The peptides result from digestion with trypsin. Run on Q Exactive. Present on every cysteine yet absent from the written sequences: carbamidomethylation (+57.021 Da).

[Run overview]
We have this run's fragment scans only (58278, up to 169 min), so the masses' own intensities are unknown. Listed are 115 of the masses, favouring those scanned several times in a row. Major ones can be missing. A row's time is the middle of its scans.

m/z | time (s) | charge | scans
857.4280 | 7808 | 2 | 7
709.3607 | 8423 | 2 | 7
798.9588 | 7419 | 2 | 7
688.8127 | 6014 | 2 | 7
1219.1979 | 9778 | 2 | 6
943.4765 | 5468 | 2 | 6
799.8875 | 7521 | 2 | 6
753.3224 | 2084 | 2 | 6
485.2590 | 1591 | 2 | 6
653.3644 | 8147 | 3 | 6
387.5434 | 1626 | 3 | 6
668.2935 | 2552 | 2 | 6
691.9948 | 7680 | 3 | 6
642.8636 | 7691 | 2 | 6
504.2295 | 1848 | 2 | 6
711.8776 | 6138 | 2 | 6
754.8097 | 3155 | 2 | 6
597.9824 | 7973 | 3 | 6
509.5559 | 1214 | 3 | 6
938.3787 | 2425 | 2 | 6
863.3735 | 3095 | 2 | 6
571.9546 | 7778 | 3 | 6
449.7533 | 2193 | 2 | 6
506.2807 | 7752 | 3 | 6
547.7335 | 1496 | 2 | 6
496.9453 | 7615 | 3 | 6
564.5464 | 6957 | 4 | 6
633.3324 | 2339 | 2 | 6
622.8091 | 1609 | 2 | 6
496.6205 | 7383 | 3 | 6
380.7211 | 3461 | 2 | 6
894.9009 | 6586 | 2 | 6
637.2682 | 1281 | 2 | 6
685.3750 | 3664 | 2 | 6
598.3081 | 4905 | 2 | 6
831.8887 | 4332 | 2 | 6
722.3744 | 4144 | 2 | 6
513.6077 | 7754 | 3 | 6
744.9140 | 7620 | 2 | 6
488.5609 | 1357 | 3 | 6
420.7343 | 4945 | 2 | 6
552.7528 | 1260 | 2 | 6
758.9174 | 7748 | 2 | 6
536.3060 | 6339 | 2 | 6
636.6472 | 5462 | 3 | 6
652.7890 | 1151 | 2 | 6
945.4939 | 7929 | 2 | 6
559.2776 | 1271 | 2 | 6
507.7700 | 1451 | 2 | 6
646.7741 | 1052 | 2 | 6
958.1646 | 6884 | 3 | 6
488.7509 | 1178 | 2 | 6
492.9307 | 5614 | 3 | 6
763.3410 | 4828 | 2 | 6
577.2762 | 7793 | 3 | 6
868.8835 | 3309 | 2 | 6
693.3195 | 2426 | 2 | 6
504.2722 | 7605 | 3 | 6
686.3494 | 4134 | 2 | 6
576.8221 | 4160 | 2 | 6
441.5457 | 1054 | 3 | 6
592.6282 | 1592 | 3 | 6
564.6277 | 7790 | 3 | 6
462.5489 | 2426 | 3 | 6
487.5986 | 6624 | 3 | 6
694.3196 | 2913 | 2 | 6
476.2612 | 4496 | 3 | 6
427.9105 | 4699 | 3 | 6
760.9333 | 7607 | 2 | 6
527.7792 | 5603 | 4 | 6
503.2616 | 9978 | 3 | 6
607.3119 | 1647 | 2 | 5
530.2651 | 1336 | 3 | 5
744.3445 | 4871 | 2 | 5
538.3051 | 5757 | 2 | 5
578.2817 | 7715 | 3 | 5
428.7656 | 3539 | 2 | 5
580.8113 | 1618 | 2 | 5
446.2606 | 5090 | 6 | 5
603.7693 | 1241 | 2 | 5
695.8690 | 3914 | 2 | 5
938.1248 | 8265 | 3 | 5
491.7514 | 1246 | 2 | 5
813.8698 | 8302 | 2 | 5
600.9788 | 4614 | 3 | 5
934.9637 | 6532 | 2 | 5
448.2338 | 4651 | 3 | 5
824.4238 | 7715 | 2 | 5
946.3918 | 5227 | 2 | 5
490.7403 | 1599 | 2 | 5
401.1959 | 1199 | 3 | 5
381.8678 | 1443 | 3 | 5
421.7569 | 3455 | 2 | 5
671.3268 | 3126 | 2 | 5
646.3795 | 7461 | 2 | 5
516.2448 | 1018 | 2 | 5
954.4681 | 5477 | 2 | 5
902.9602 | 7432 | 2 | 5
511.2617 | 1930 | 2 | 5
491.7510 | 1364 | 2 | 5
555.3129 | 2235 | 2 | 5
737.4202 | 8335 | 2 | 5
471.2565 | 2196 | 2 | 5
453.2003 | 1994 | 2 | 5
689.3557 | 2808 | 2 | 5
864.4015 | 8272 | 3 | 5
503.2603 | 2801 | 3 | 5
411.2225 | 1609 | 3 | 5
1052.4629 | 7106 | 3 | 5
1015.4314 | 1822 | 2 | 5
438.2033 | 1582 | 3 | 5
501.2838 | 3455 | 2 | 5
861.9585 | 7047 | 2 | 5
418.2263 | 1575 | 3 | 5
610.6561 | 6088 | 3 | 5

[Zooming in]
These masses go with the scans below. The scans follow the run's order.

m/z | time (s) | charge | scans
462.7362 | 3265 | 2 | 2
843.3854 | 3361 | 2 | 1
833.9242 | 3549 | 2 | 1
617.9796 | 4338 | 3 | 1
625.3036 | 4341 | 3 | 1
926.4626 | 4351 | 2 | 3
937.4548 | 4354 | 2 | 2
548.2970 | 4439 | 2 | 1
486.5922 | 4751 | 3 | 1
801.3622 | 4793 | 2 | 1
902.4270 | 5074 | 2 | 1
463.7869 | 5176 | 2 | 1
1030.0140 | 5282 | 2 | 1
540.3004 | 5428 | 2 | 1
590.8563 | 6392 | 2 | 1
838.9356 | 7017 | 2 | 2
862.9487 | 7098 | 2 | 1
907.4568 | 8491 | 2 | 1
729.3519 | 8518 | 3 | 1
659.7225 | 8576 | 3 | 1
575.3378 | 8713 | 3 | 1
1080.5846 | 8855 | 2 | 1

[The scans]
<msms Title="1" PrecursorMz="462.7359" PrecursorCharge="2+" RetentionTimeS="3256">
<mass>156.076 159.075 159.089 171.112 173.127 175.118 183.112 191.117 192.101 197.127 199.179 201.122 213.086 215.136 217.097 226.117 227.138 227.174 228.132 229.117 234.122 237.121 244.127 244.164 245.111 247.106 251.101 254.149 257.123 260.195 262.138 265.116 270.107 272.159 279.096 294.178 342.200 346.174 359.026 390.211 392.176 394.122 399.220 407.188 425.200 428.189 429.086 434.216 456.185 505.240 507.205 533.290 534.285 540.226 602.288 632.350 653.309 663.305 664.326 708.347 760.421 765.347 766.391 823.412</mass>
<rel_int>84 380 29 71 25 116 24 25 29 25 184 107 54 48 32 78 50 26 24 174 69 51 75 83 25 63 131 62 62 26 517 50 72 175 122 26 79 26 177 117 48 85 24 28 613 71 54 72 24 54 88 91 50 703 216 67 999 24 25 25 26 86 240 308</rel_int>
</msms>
Candidates:
  TGLIDYDK | near certain
Annotated peaks: y5 653.309, y4 540.226, y3 425.200, y2 262.138, b2 159.075, y7 823.412, y6 766.391, LI-CO internal 199.179, b3 272.159, ID internal 229.117, DY-CO internal 251.101, DY internal 279.096, ID-CO internal 201.122, IDYD internal 507.205, DYD internal 394.122, a3 244.164, LID internal 342.200, y2-H2O 244.127, GL internal 171.112, b3-H2O 254.149, IDY internal 392.176, y3-H2O 407.188, LI internal 227.174, y2-NH3 245.111, GLID internal 399.220

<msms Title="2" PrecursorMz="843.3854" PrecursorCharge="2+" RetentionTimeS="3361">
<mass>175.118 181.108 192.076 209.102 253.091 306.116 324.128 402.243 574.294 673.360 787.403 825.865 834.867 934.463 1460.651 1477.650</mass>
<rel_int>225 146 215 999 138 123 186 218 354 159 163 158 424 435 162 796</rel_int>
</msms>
Candidates:
  AHDENNAFNVGDQVR | near certain
Annotated peaks: b2 209.102, y13 1477.650, y8 934.463, p-NH3++ 834.867, y5 574.294, y1 175.118, y3 402.243, b3 324.128, y7 787.403, y6 673.360, a2 181.108, HD internal 253.091, b3-H2O 306.116

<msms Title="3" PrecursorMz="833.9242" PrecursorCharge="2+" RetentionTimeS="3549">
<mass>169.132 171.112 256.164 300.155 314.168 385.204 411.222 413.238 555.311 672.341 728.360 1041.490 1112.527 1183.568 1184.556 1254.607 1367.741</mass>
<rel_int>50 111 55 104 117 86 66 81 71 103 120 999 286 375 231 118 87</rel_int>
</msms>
Candidates:
  VAELAAAPTDNPEVNR | very likely
Annotated peaks: y9 1041.490, y11 1183.568, y10 1112.527, y6 728.360, y12 1254.607, AEL internal 314.168, b2 171.112, b3 300.155, AELA internal 385.204, b4 413.238, b6 555.311, LAA internal 256.164

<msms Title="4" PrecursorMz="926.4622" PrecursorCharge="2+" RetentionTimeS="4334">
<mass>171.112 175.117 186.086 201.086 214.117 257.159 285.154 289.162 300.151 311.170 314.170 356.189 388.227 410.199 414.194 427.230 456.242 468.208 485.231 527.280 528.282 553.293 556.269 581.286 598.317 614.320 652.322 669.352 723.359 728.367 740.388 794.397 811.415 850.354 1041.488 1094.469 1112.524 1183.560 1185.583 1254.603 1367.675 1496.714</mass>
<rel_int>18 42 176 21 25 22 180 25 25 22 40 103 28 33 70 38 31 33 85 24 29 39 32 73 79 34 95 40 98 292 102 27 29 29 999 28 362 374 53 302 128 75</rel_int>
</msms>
Compared with scan 3, the neutral mass is about 185.08 Da heavier. Recurring here: that scan's y6, y9, y10, y11 and y12. Moved by the same mass: scan 3's b2 to 356.189 (b4 here), b3 to 485.231 (b5 here), b4 to 598.317 (b6 here), b6 to 740.388 (b8 here).
Candidates:
  ANVAELAAAPTDNPEVNR | near certain
Annotated peaks: y9 1041.488, y11 1183.560, y10 1112.524, y12 1254.603, y6 728.367, b3 285.154, b2 186.086, y13 1367.675, b4 356.189, b8 740.388, b8-NH3 723.359, b7-NH3 652.322, b5 485.231, b6 598.317, y14 1496.714, b6-NH3 581.286, NVAE internal 414.194, y1 175.117, AEL internal 314.170, b7 669.352, y5 614.320, b5-NH3 468.208, b9 811.415, y3 388.227, b9-NH3 794.397, y2 289.162, NV internal 214.117, VAE internal 300.151, AAAP internal 311.170, a3 257.159, AE internal 201.086, VA internal 171.112

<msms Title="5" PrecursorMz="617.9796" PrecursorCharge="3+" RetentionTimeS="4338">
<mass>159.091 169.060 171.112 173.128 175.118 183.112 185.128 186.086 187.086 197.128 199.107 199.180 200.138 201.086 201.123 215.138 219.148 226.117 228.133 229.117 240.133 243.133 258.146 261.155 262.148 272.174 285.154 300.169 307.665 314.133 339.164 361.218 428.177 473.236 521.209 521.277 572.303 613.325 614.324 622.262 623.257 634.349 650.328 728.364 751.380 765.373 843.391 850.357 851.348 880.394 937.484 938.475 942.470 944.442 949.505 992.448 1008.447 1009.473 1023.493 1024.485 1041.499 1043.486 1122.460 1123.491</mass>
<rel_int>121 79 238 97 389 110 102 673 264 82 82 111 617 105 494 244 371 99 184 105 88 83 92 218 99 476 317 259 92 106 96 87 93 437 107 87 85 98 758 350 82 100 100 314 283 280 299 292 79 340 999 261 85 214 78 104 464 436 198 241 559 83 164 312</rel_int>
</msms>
Same neutral mass as scan 4, in a different charge state and at about the same time. The peaks in common include scan 4's b2, b3, y1, y5, y6 and y9.
Candidates:
  ANVAELAAAPTDNPEVNR | very likely
Annotated peaks: y5 614.324, b2 186.086, y9 1041.499, y1 175.118, b3 285.154, y6 728.364, y7 843.391, y8 944.442, y9-H2O 1023.493, PTD internal 314.133, b4-NH3 339.164, PTDN internal 428.177, y5++ 307.665, AAP internal 240.133, b2-NH3 169.060

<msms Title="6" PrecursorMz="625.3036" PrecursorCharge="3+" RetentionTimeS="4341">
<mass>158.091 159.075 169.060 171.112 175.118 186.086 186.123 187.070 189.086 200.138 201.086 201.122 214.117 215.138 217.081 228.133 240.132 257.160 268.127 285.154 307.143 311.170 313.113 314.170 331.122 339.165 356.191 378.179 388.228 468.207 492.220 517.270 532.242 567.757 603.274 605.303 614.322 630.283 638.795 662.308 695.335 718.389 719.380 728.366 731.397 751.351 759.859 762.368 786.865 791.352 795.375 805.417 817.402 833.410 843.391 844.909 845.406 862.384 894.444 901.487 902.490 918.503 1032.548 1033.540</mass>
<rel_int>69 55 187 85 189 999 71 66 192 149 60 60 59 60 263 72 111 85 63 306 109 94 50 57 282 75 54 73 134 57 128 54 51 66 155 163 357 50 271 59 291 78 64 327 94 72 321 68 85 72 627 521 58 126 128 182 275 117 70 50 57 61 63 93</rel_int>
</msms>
Compared with scan 5, the neutral mass is about 21.97 Da heavier. Recurring here: that scan's b2, b3, y1, y5 and y6.
Candidates:
  ANVAELAAAPTDNPEVNR plus a sodium ion in place of a proton (+21.982 Da), site not determined | very likely
Annotated peaks: b2 186.086, y15++ 795.375, y5 614.322, y6 728.366, y14++ 759.859, b3 285.154, y13++ 695.335, y16++ isotope 845.406, y12++ 638.795, y1 175.118, b2-NH3 169.060, y16++ 844.909, y11++ 603.274, y3 388.228, AAP internal 240.132, AAAP internal 311.170, VA internal 171.112, a3 257.160, y15-NH3++ 786.865, b4-NH3 339.165, y14-NH3++ 751.351, NV-CO internal 186.123, a2 158.091, y10++ 567.757, b3-NH3 268.127, AE internal 201.086, NV internal 214.117, AEL internal 314.170, b5-NH3 468.207, b4 356.191, y4 517.270, y9++ 532.242, y12-NH3++ 630.283

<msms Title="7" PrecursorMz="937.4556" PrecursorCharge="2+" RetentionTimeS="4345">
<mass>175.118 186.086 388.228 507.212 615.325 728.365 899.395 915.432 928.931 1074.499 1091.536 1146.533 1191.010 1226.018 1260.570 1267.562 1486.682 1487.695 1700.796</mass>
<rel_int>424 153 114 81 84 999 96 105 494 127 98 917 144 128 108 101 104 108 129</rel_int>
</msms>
Candidates:
  ANVAELAAAPTDNPEVNR + a sodium ion in place of a proton (+21.982 Da) (site open) | long shot
Annotated peaks: y6 728.365, b12 1146.533, p-NH3++ 928.931, y1 175.118, b2 186.086, y3 388.228, b15 isotope 1487.695, b13 1260.570, b15 1486.682, b5 507.212

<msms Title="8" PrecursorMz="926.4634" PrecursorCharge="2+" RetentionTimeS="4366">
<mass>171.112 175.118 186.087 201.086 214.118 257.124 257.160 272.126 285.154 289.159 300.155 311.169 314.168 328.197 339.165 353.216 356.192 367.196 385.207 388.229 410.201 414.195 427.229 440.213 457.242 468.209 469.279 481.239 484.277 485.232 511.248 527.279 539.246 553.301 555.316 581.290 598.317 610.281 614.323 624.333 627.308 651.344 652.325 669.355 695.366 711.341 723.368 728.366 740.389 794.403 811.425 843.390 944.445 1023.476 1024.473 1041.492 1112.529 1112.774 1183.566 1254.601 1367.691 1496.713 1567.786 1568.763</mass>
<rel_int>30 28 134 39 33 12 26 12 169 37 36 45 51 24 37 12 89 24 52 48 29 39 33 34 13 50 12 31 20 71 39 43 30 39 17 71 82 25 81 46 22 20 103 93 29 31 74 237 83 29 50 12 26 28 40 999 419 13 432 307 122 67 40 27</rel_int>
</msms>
The same precursor as scan 4. Recurring here: scan 4's y3, y5, y6, y9, y10, y11, y12 and y13.
Candidates:
  ANVAELAAAPTDNPEVNR | near certain
Annotated peaks: y9 1041.492, y11 1183.566, y10 1112.529, y12 1254.601, y6 728.366, b3 285.154, b2 186.087, y13 1367.691, b7-NH3 652.325, b7 669.355, b4 356.192, b8 740.389, b6 598.317, y5 614.323, b8-NH3 723.368, b6-NH3 581.290, b5 485.232, AELA internal 385.207, AEL internal 314.168, b9 811.425, b5-NH3 468.209, y3 388.229, AAAP internal 311.169, y9-NH3 1024.473, AE internal 201.086, NVAE internal 414.195, y2 289.159, b4-NH3 339.165, VAE internal 300.155, NPEV internal 440.213, NV internal 214.118, y6-NH3 711.341, VA internal 171.112, b9-NH3 794.403, y1 175.118, y9-H2O 1023.476, y8 944.445, a3 257.160, a4 328.197, b7-H2O 651.344, a5 457.242, y7 843.390

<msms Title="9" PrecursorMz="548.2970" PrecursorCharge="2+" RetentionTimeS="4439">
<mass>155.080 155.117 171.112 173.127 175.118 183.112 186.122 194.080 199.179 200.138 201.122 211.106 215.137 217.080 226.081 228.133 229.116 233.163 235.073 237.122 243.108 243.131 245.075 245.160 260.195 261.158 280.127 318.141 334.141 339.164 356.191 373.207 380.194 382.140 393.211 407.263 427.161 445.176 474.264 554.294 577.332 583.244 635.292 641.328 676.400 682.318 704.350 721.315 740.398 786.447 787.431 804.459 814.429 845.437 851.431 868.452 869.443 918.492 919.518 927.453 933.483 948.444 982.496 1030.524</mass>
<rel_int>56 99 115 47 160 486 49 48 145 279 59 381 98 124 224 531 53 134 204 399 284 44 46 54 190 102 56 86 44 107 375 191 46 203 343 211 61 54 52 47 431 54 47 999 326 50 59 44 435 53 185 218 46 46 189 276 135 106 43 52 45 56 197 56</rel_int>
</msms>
Candidates:
  LNQVSM(ox)FIK | near certain
Annotated peaks: y5 641.328, b2 228.133, y6 740.398, y5-CH4SO 577.332, b2-NH3 211.106, b3 356.191, y6-CH4SO 676.400, NQ internal 243.108, a2 200.138, y7 868.452, y7-CH4SO 804.459, y3 407.263, SM(ox) internal 235.073, SM(ox)F internal 382.140, y8 982.496, y2 260.195, y7-NH3 851.431, FI-CO internal 233.163, b3-NH3 339.164, y8-CH4SO 918.492, FI internal 261.158, y4 554.294, VSM(ox) internal 334.141

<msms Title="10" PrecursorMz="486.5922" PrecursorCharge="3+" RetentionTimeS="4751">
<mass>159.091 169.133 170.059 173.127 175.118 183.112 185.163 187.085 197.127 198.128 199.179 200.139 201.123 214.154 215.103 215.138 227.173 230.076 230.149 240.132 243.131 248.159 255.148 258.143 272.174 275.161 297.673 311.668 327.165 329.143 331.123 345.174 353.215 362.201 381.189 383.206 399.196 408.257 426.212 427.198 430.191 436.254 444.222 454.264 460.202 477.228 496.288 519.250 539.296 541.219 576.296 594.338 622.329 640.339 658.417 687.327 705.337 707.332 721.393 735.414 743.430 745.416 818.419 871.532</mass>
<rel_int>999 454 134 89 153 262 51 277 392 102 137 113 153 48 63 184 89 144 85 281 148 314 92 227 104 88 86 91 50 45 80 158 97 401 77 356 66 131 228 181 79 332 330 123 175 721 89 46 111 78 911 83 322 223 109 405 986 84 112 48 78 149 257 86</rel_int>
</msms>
Candidates:
  EKPVWLEVDNTK | near certain
Annotated peaks: immonium W 159.091, y6 705.337, y5 576.296, y4 477.228, PV-CO internal 169.133, y6-H2O 687.327, y3 362.201, PV internal 197.127, PVW internal 383.206, b4-H2O 436.254, b5-H2O 622.329, y2 248.159, b2-H2O 240.132, y7 818.419, b2 258.143, b5 640.339, LE-CO internal 215.138, y4-NH3 460.202, y3-NH3 345.174, LE internal 243.131, DN internal 230.076, b4 454.264, PV internal isotope 198.128, b5-H2O++ 311.668, PVWL internal 496.288, a2 230.149, DNT internal 331.123, VDNT internal 430.191, VD internal 215.103, b6-H2O 735.414, VDN internal 329.143

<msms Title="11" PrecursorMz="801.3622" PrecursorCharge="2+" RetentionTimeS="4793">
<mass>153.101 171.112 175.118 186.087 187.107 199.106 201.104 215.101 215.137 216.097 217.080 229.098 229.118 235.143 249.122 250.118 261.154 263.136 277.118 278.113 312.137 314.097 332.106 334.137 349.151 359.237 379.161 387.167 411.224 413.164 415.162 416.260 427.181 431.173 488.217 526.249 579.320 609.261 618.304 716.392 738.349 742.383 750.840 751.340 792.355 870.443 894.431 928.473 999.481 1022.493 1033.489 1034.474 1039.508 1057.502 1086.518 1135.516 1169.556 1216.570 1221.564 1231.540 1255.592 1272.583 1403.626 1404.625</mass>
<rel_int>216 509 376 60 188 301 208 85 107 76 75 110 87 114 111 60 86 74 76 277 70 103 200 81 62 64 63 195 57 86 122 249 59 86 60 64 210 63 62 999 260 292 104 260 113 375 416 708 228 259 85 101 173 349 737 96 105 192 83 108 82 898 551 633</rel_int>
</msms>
Candidates:
  TPMGESEQYYGALR | very likely
Annotated peaks: y11 1272.583, y9 1086.518, y12 isotope 1404.625, y12 1403.626, a2 171.112, y1 175.118, y7 870.443, b2 199.106, y6 742.383, y4 416.260, y8 999.481, y5 579.320, b4 387.167, PMGE internal 415.162, p-H2O++ 792.355, y13++ 750.840, b3-H2O 312.137, y3 359.237

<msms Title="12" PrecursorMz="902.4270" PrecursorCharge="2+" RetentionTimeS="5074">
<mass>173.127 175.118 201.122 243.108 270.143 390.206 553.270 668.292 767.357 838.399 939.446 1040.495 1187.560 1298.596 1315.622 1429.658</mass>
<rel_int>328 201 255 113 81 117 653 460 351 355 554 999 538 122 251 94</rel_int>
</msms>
Candidates:
  SLSSNQFTTAVDYGSAR | near certain
Annotated peaks: y10 1040.495, y5 553.270, y9 939.446, y11 1187.560, y6 668.292, y8 838.399, y7 767.357, a2 173.127, b2 201.122, y12 1315.622, y1 175.118, y12-NH3 1298.596, y4 390.206, NQ internal 243.108, y13 1429.658, b3-H2O 270.143

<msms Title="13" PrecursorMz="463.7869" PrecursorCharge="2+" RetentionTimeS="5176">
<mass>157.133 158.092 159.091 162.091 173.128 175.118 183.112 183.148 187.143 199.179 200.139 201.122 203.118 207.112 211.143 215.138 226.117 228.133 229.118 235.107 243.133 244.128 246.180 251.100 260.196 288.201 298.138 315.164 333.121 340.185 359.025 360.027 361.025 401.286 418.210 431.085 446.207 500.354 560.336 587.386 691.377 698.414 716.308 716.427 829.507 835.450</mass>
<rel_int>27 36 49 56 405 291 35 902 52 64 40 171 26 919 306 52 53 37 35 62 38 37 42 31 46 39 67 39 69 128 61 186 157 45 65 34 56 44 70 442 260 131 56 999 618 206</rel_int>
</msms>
Candidates:
  PLESVLLR | near certain
Annotated peaks: y6 716.427, a2 183.148, y7 829.507, y5 587.386, b2 211.143, y1 175.118, y6-H2O 698.414, b3 340.185, LE-CO internal 215.138, y3 401.286, y4 500.354, y2 288.201, LE internal 243.133, y1-NH3 158.092

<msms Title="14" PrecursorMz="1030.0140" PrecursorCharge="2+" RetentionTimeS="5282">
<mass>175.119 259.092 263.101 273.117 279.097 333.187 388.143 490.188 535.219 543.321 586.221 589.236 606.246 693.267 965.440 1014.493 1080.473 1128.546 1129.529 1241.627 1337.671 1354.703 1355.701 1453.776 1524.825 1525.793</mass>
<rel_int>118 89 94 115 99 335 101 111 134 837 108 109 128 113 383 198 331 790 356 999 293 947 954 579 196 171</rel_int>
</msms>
Candidates: unidentified

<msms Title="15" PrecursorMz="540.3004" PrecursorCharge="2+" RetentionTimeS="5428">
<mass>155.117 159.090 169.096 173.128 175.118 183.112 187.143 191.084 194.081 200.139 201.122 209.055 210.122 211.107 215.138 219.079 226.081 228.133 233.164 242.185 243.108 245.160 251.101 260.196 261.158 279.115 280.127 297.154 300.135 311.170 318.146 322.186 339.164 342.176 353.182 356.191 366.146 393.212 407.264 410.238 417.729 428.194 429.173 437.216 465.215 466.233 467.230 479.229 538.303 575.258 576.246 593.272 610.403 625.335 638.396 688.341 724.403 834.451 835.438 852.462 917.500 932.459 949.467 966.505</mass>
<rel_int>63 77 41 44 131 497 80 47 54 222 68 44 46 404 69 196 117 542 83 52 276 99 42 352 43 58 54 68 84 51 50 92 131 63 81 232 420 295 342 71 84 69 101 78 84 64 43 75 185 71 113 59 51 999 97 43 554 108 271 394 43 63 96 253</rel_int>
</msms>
Relative to scan 9, the neutral mass is about 15.99 Da lighter. Shared peaks include that scan's b2, b3, y2 and y3. Moved by the same mass: that scan's y4 to 538.303, y5 to 625.335, y6 to 724.403, y7 to 852.462, y8 to 966.505.
Candidates:
  LNQVSMFIK | near certain
Annotated peaks: y5 625.335, y6 724.403, b2 228.133, SMF internal 366.146, b2-NH3 211.107, y7 852.462, y2 260.196, y3 407.264, NQ internal 243.108, y7-NH3 835.438, y8 966.505, b3 356.191, a2 200.139, SM internal 219.079, y4 538.303, b3-NH3 339.164, y7-H2O 834.451, VSMF internal 465.215, y7-H2O++ 417.729, VSM-H2O internal 300.135, FI-CO internal 233.164, SMFI internal 479.229, NQV internal 342.176, MF internal 279.115, y2-H2O 242.185, VSM internal 318.146, SM-CO internal 191.084, b2-H2O 210.122, FI internal 261.158

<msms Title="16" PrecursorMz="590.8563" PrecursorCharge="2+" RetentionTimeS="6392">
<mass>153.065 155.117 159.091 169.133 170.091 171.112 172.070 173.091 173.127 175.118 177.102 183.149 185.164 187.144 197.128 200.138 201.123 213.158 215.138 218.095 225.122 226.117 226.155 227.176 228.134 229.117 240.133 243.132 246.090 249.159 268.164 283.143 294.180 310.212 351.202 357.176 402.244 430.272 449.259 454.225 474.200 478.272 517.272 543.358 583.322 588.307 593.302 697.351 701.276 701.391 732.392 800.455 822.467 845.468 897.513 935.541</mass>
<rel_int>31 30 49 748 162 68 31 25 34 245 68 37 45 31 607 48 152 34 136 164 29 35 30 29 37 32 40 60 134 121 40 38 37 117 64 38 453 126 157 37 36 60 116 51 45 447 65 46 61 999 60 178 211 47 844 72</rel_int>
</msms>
Candidates:
  LGIPVIADGGIR | near certain
Annotated peaks: y7 701.391, y9 897.513, PV-CO internal 169.133, PV internal 197.128, y4 402.244, y6 588.307, y1 175.118, y8 800.455, y9++ 449.259, IPV internal 310.212, y5 517.272, b2 171.112, y7++ 351.202, VI-CO internal 185.164, GIP internal 268.164, IADG internal 357.176, GGI internal 228.134, VI internal 213.158

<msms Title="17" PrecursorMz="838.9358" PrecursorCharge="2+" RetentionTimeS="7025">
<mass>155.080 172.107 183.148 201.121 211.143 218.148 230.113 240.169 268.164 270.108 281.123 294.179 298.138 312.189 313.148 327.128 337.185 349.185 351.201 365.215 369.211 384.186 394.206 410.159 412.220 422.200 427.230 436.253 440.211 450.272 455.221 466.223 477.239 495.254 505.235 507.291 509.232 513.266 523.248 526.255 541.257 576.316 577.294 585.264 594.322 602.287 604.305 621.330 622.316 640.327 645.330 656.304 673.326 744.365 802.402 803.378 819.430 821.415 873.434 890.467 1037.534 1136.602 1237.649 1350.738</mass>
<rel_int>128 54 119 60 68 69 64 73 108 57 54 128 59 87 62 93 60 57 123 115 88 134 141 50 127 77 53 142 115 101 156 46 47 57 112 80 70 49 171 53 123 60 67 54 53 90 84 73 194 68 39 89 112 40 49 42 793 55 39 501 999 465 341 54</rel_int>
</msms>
Candidates:
  GDGPLTVFAPTNAAFAK | near certain
Annotated peaks: y10 1037.534, y8 819.430, y9 890.467, y11 1136.602, y12 1237.649, b7-H2O 622.316, b6-H2O 523.248, PTNAA internal 455.221, y4 436.253, APTN internal 384.186, GP internal 155.080, PLT-H2O internal 294.179, b6 541.257, PL-CO internal 183.148, b5 440.211, y3 365.215, GPL internal 268.164, b4 327.128, PTNAAF internal 602.287, GPLT internal 369.211, PLT internal 312.189, y6-NH3 604.305, y5 507.291, b5-H2O 422.200, y6 621.330, y2 218.148, b7 640.327, PL internal 211.143, PTN internal 313.148, y2-NH3 201.121, DGP internal 270.108, y13 1350.738, a6 513.266, y8-NH3 802.402, y9-NH3 873.434

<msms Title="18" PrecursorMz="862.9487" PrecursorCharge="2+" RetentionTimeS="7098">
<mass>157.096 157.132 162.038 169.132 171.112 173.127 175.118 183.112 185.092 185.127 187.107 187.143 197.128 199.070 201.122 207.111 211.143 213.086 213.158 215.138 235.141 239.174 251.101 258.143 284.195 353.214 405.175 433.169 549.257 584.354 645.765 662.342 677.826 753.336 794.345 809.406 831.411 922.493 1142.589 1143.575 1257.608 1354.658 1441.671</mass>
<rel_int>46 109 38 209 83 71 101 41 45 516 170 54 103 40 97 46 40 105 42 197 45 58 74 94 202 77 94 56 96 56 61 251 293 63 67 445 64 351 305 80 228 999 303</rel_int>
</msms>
Candidates:
  LAVSPDGYLFITSGER | near certain
Annotated peaks: y12 1354.658, b2 185.127, y7 809.406, y8 922.493, y10 1142.589, y13 1441.671, y12++ 677.826, y6 662.342, y11 1257.608, b3 284.195, IT internal 215.138, VS internal 187.107, a2 157.132, PD internal 213.086, IT-H2O internal 197.128, y1 175.118, y5 549.257, AVS internal 258.143, AV internal 171.112, b4-H2O 353.214, PDGY internal 433.169, IT-CO internal 187.143, SP-CO internal 157.096, SP internal 185.092

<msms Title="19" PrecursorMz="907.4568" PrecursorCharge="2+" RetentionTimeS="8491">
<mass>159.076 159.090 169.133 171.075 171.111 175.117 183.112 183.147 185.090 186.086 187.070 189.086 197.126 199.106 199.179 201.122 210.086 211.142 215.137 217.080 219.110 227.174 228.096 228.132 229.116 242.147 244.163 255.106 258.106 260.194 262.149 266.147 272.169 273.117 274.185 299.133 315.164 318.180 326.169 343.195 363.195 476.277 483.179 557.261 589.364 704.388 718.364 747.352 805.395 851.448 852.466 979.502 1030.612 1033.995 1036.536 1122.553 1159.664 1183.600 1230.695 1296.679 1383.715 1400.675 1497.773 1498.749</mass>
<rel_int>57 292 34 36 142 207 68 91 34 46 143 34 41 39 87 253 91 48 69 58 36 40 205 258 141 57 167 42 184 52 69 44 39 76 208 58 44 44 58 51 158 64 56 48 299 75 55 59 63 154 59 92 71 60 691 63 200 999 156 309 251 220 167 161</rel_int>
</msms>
Candidates:
  GTSANSLFGQFDLLTSR | near certain
Annotated peaks: y10 1183.600, y9 1036.536, y11 1296.679, y5 589.364, SL internal 201.122, y12 1383.715, y1 175.117, b3-H2O 228.096, y13 1497.773, y3 363.195, y7 851.448, DL internal 229.116, y8 979.502, LL-CO internal 199.179, SAN internal 273.117, y6 704.388, y2 262.149, LT internal 215.137, SL-H2O internal 183.112, y4 476.277, b4-H2O 299.133, b2 159.076, AN internal 186.086, LFG internal 318.180, NSL internal 315.164, SAN-H2O internal 255.106, LT-H2O internal 197.126, LL internal 227.174, TS-H2O internal 171.075, TS internal 189.086

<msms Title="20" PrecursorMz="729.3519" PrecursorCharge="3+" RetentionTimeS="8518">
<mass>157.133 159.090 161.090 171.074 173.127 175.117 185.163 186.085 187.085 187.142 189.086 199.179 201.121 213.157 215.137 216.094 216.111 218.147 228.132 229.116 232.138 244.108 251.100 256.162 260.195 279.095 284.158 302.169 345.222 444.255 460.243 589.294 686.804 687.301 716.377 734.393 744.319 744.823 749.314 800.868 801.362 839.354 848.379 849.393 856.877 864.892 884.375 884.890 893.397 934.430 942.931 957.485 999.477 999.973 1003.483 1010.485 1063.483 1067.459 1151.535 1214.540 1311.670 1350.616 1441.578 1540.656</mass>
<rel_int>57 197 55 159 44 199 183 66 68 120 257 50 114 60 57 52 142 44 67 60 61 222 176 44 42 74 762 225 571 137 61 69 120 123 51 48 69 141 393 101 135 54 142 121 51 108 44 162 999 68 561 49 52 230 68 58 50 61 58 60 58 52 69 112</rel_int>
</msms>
Candidates:
  STIVGQLDSSLSQVCEDIGR with a sodium ion in place of a proton (+21.982 Da) (unlocalised) | very likely
Annotated peaks: y16++ 893.397, b3-H2O 284.158, y3 345.222, y17++ 942.931, y6 749.314, b2 189.086, b3 302.169, y1 175.117, IV-CO internal 185.163, LD(na) internal 251.100, y16-NH3++ 884.890, b2-H2O 171.074, y7 848.379, TI-CO internal 187.142, SL internal 201.121, y15++ 864.892, y14++ 800.868, y5 589.294, y13++ 744.319, y17-NH3++ 934.430, QV internal 228.132, GQ internal 186.085, y4 460.243, y2 232.138, IV internal 213.157, DI internal 229.116, b10 1010.485, TI internal 215.137, a2 161.090, y18++ 999.477, y12 1350.616, y9 1063.483, SL-CO internal 173.127

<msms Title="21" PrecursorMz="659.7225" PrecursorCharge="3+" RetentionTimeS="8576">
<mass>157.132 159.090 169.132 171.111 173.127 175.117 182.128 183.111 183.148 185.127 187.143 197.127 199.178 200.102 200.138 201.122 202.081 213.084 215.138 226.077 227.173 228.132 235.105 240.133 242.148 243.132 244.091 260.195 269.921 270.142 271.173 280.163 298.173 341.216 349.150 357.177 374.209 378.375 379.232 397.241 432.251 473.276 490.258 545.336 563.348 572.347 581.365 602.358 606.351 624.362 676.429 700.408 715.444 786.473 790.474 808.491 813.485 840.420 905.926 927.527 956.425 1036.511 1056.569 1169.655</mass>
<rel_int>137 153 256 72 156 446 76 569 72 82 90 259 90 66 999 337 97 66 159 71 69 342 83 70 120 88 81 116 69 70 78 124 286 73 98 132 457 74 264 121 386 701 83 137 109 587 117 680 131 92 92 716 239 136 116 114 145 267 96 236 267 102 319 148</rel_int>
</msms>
Candidates:
  QVPVTVLALENLQVVAQR | near certain
Annotated peaks: a2 200.138, y6 700.408, y4 473.276, y5 572.347, VT-H2O internal 183.111, y3 374.209, y1 175.117, b2 228.132, VT internal 201.122, y9 1056.569, PVT internal 298.173, VP internal 197.127, VP-CO internal 169.132, y8 927.527, LE-CO internal 215.138, VT-CO internal 173.127, y10 1169.655, y7 813.485, LA-CO internal 157.132, b6-H2O 606.351, PVT-H2O internal 280.163, VPVT internal 397.241, LQ internal 242.148, b8-H2O 790.474, b8 808.491, b6 624.362, LE internal 243.132, LA internal 185.127, EN internal 244.091, LQV internal 341.216, VA internal 171.111, AQ internal 200.102

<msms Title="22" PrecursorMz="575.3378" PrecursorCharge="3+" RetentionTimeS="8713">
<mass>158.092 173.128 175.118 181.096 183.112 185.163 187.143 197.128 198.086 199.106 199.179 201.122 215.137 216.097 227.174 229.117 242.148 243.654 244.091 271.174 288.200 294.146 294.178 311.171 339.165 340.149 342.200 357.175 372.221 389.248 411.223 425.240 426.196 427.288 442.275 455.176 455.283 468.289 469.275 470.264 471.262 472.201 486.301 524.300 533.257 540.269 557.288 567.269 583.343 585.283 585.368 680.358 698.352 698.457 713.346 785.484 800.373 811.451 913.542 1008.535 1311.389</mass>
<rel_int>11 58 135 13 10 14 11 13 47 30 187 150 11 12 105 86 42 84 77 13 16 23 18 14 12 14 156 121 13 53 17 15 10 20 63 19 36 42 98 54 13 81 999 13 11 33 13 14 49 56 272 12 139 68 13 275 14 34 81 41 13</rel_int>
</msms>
Candidates:
  ILDLQDLQSLVPTLR | near certain
Annotated peaks: y4 486.301, y7 785.484, y5 585.368, a2 199.179, b3 342.200, SL internal 201.122, y1 175.118, DLQ internal 357.175, b2 227.174, y4-NH3 469.275, LD internal 229.117, y4++ 243.654, DLQD internal 472.201, y8 913.542, QD internal 244.091, y6 698.457, SL-CO internal 173.128, y3 389.248, b5 583.343, QS-H2O internal 198.086, LQ internal 242.148, y4-H2O 468.289, b9-H2O 1008.535, b4 455.283, b7 811.451, PT internal 199.106, a4 427.288, y2 288.200, y3-NH3 372.221, PT-H2O internal 181.096, VP internal 197.128, y2-NH3 271.174, b6-H2O 680.358, QS internal 216.097, TL internal 215.137, y1-NH3 158.092, TL-CO internal 187.143, SL-H2O internal 183.112

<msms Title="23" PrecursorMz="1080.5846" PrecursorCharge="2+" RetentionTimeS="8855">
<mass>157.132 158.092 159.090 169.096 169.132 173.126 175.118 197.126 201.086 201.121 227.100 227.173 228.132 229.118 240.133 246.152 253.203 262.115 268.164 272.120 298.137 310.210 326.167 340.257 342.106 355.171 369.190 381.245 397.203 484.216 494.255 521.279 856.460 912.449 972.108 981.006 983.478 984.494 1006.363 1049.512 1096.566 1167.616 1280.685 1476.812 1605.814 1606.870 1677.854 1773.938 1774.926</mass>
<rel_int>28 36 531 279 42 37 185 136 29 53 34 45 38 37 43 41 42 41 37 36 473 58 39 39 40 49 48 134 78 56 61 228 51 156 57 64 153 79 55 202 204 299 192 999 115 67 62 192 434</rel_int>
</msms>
Candidates:
  VTWPAEPVIALAYLDQFAR | very likely
Annotated peaks: y13 1476.812, immonium W 159.090, PAE internal 298.137, y10 1167.616, PA internal 169.096, y4 521.279, y9 1096.566, y16 1773.938, y11 1280.685, y1 175.118, y7 912.449, y8 983.478, PV internal 197.126, PVIA internal 381.245, AEPV internal 397.203, PAEPV internal 494.255, PVI internal 310.210, WPAE internal 484.216, b2 201.121, WPA internal 355.171, b3-H2O 369.190, PV-CO internal 169.132, y2 246.152, EPV internal 326.167, a2 173.126, LD internal 229.118, y1-NH3 158.092, EP internal 227.100, AE internal 201.086

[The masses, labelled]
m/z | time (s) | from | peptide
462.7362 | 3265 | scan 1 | TGLIDYDK
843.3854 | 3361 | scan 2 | AHDENNAFNVGDQVR
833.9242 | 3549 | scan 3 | VAELAAAPTDNPEVNR
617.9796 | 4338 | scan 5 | ANVAELAAAPTDNPEVNR
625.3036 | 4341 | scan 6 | ANVAELAAAPTDNPEVNR + a sodium ion in place of a proton (+21.982 Da) (site open)
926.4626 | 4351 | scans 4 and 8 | ANVAELAAAPTDNPEVNR
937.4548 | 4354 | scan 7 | ANVAELAAAPTDNPEVNR plus a sodium ion in place of a proton (+21.982 Da), site not determined (only a guess)
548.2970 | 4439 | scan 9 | LNQVSM(ox)FIK
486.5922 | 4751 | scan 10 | EKPVWLEVDNTK
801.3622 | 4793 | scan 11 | TPMGESEQYYGALR
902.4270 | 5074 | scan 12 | SLSSNQFTTAVDYGSAR
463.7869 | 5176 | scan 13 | PLESVLLR
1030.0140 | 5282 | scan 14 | no label
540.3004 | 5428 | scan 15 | LNQVSMFIK
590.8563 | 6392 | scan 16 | LGIPVIADGGIR
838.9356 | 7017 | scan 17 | GDGPLTVFAPTNAAFAK
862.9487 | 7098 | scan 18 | LAVSPDGYLFITSGER
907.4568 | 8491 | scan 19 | GTSANSLFGQFDLLTSR
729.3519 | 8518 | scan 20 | STIVGQLDSSLSQVCEDIGR plus a sodium ion in place of a proton (+21.982 Da), site not determined
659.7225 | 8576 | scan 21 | QVPVTVLALENLQVVAQR
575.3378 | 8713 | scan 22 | ILDLQDLQSLVPTLR
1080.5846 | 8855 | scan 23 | VTWPAEPVIALAYLDQFAR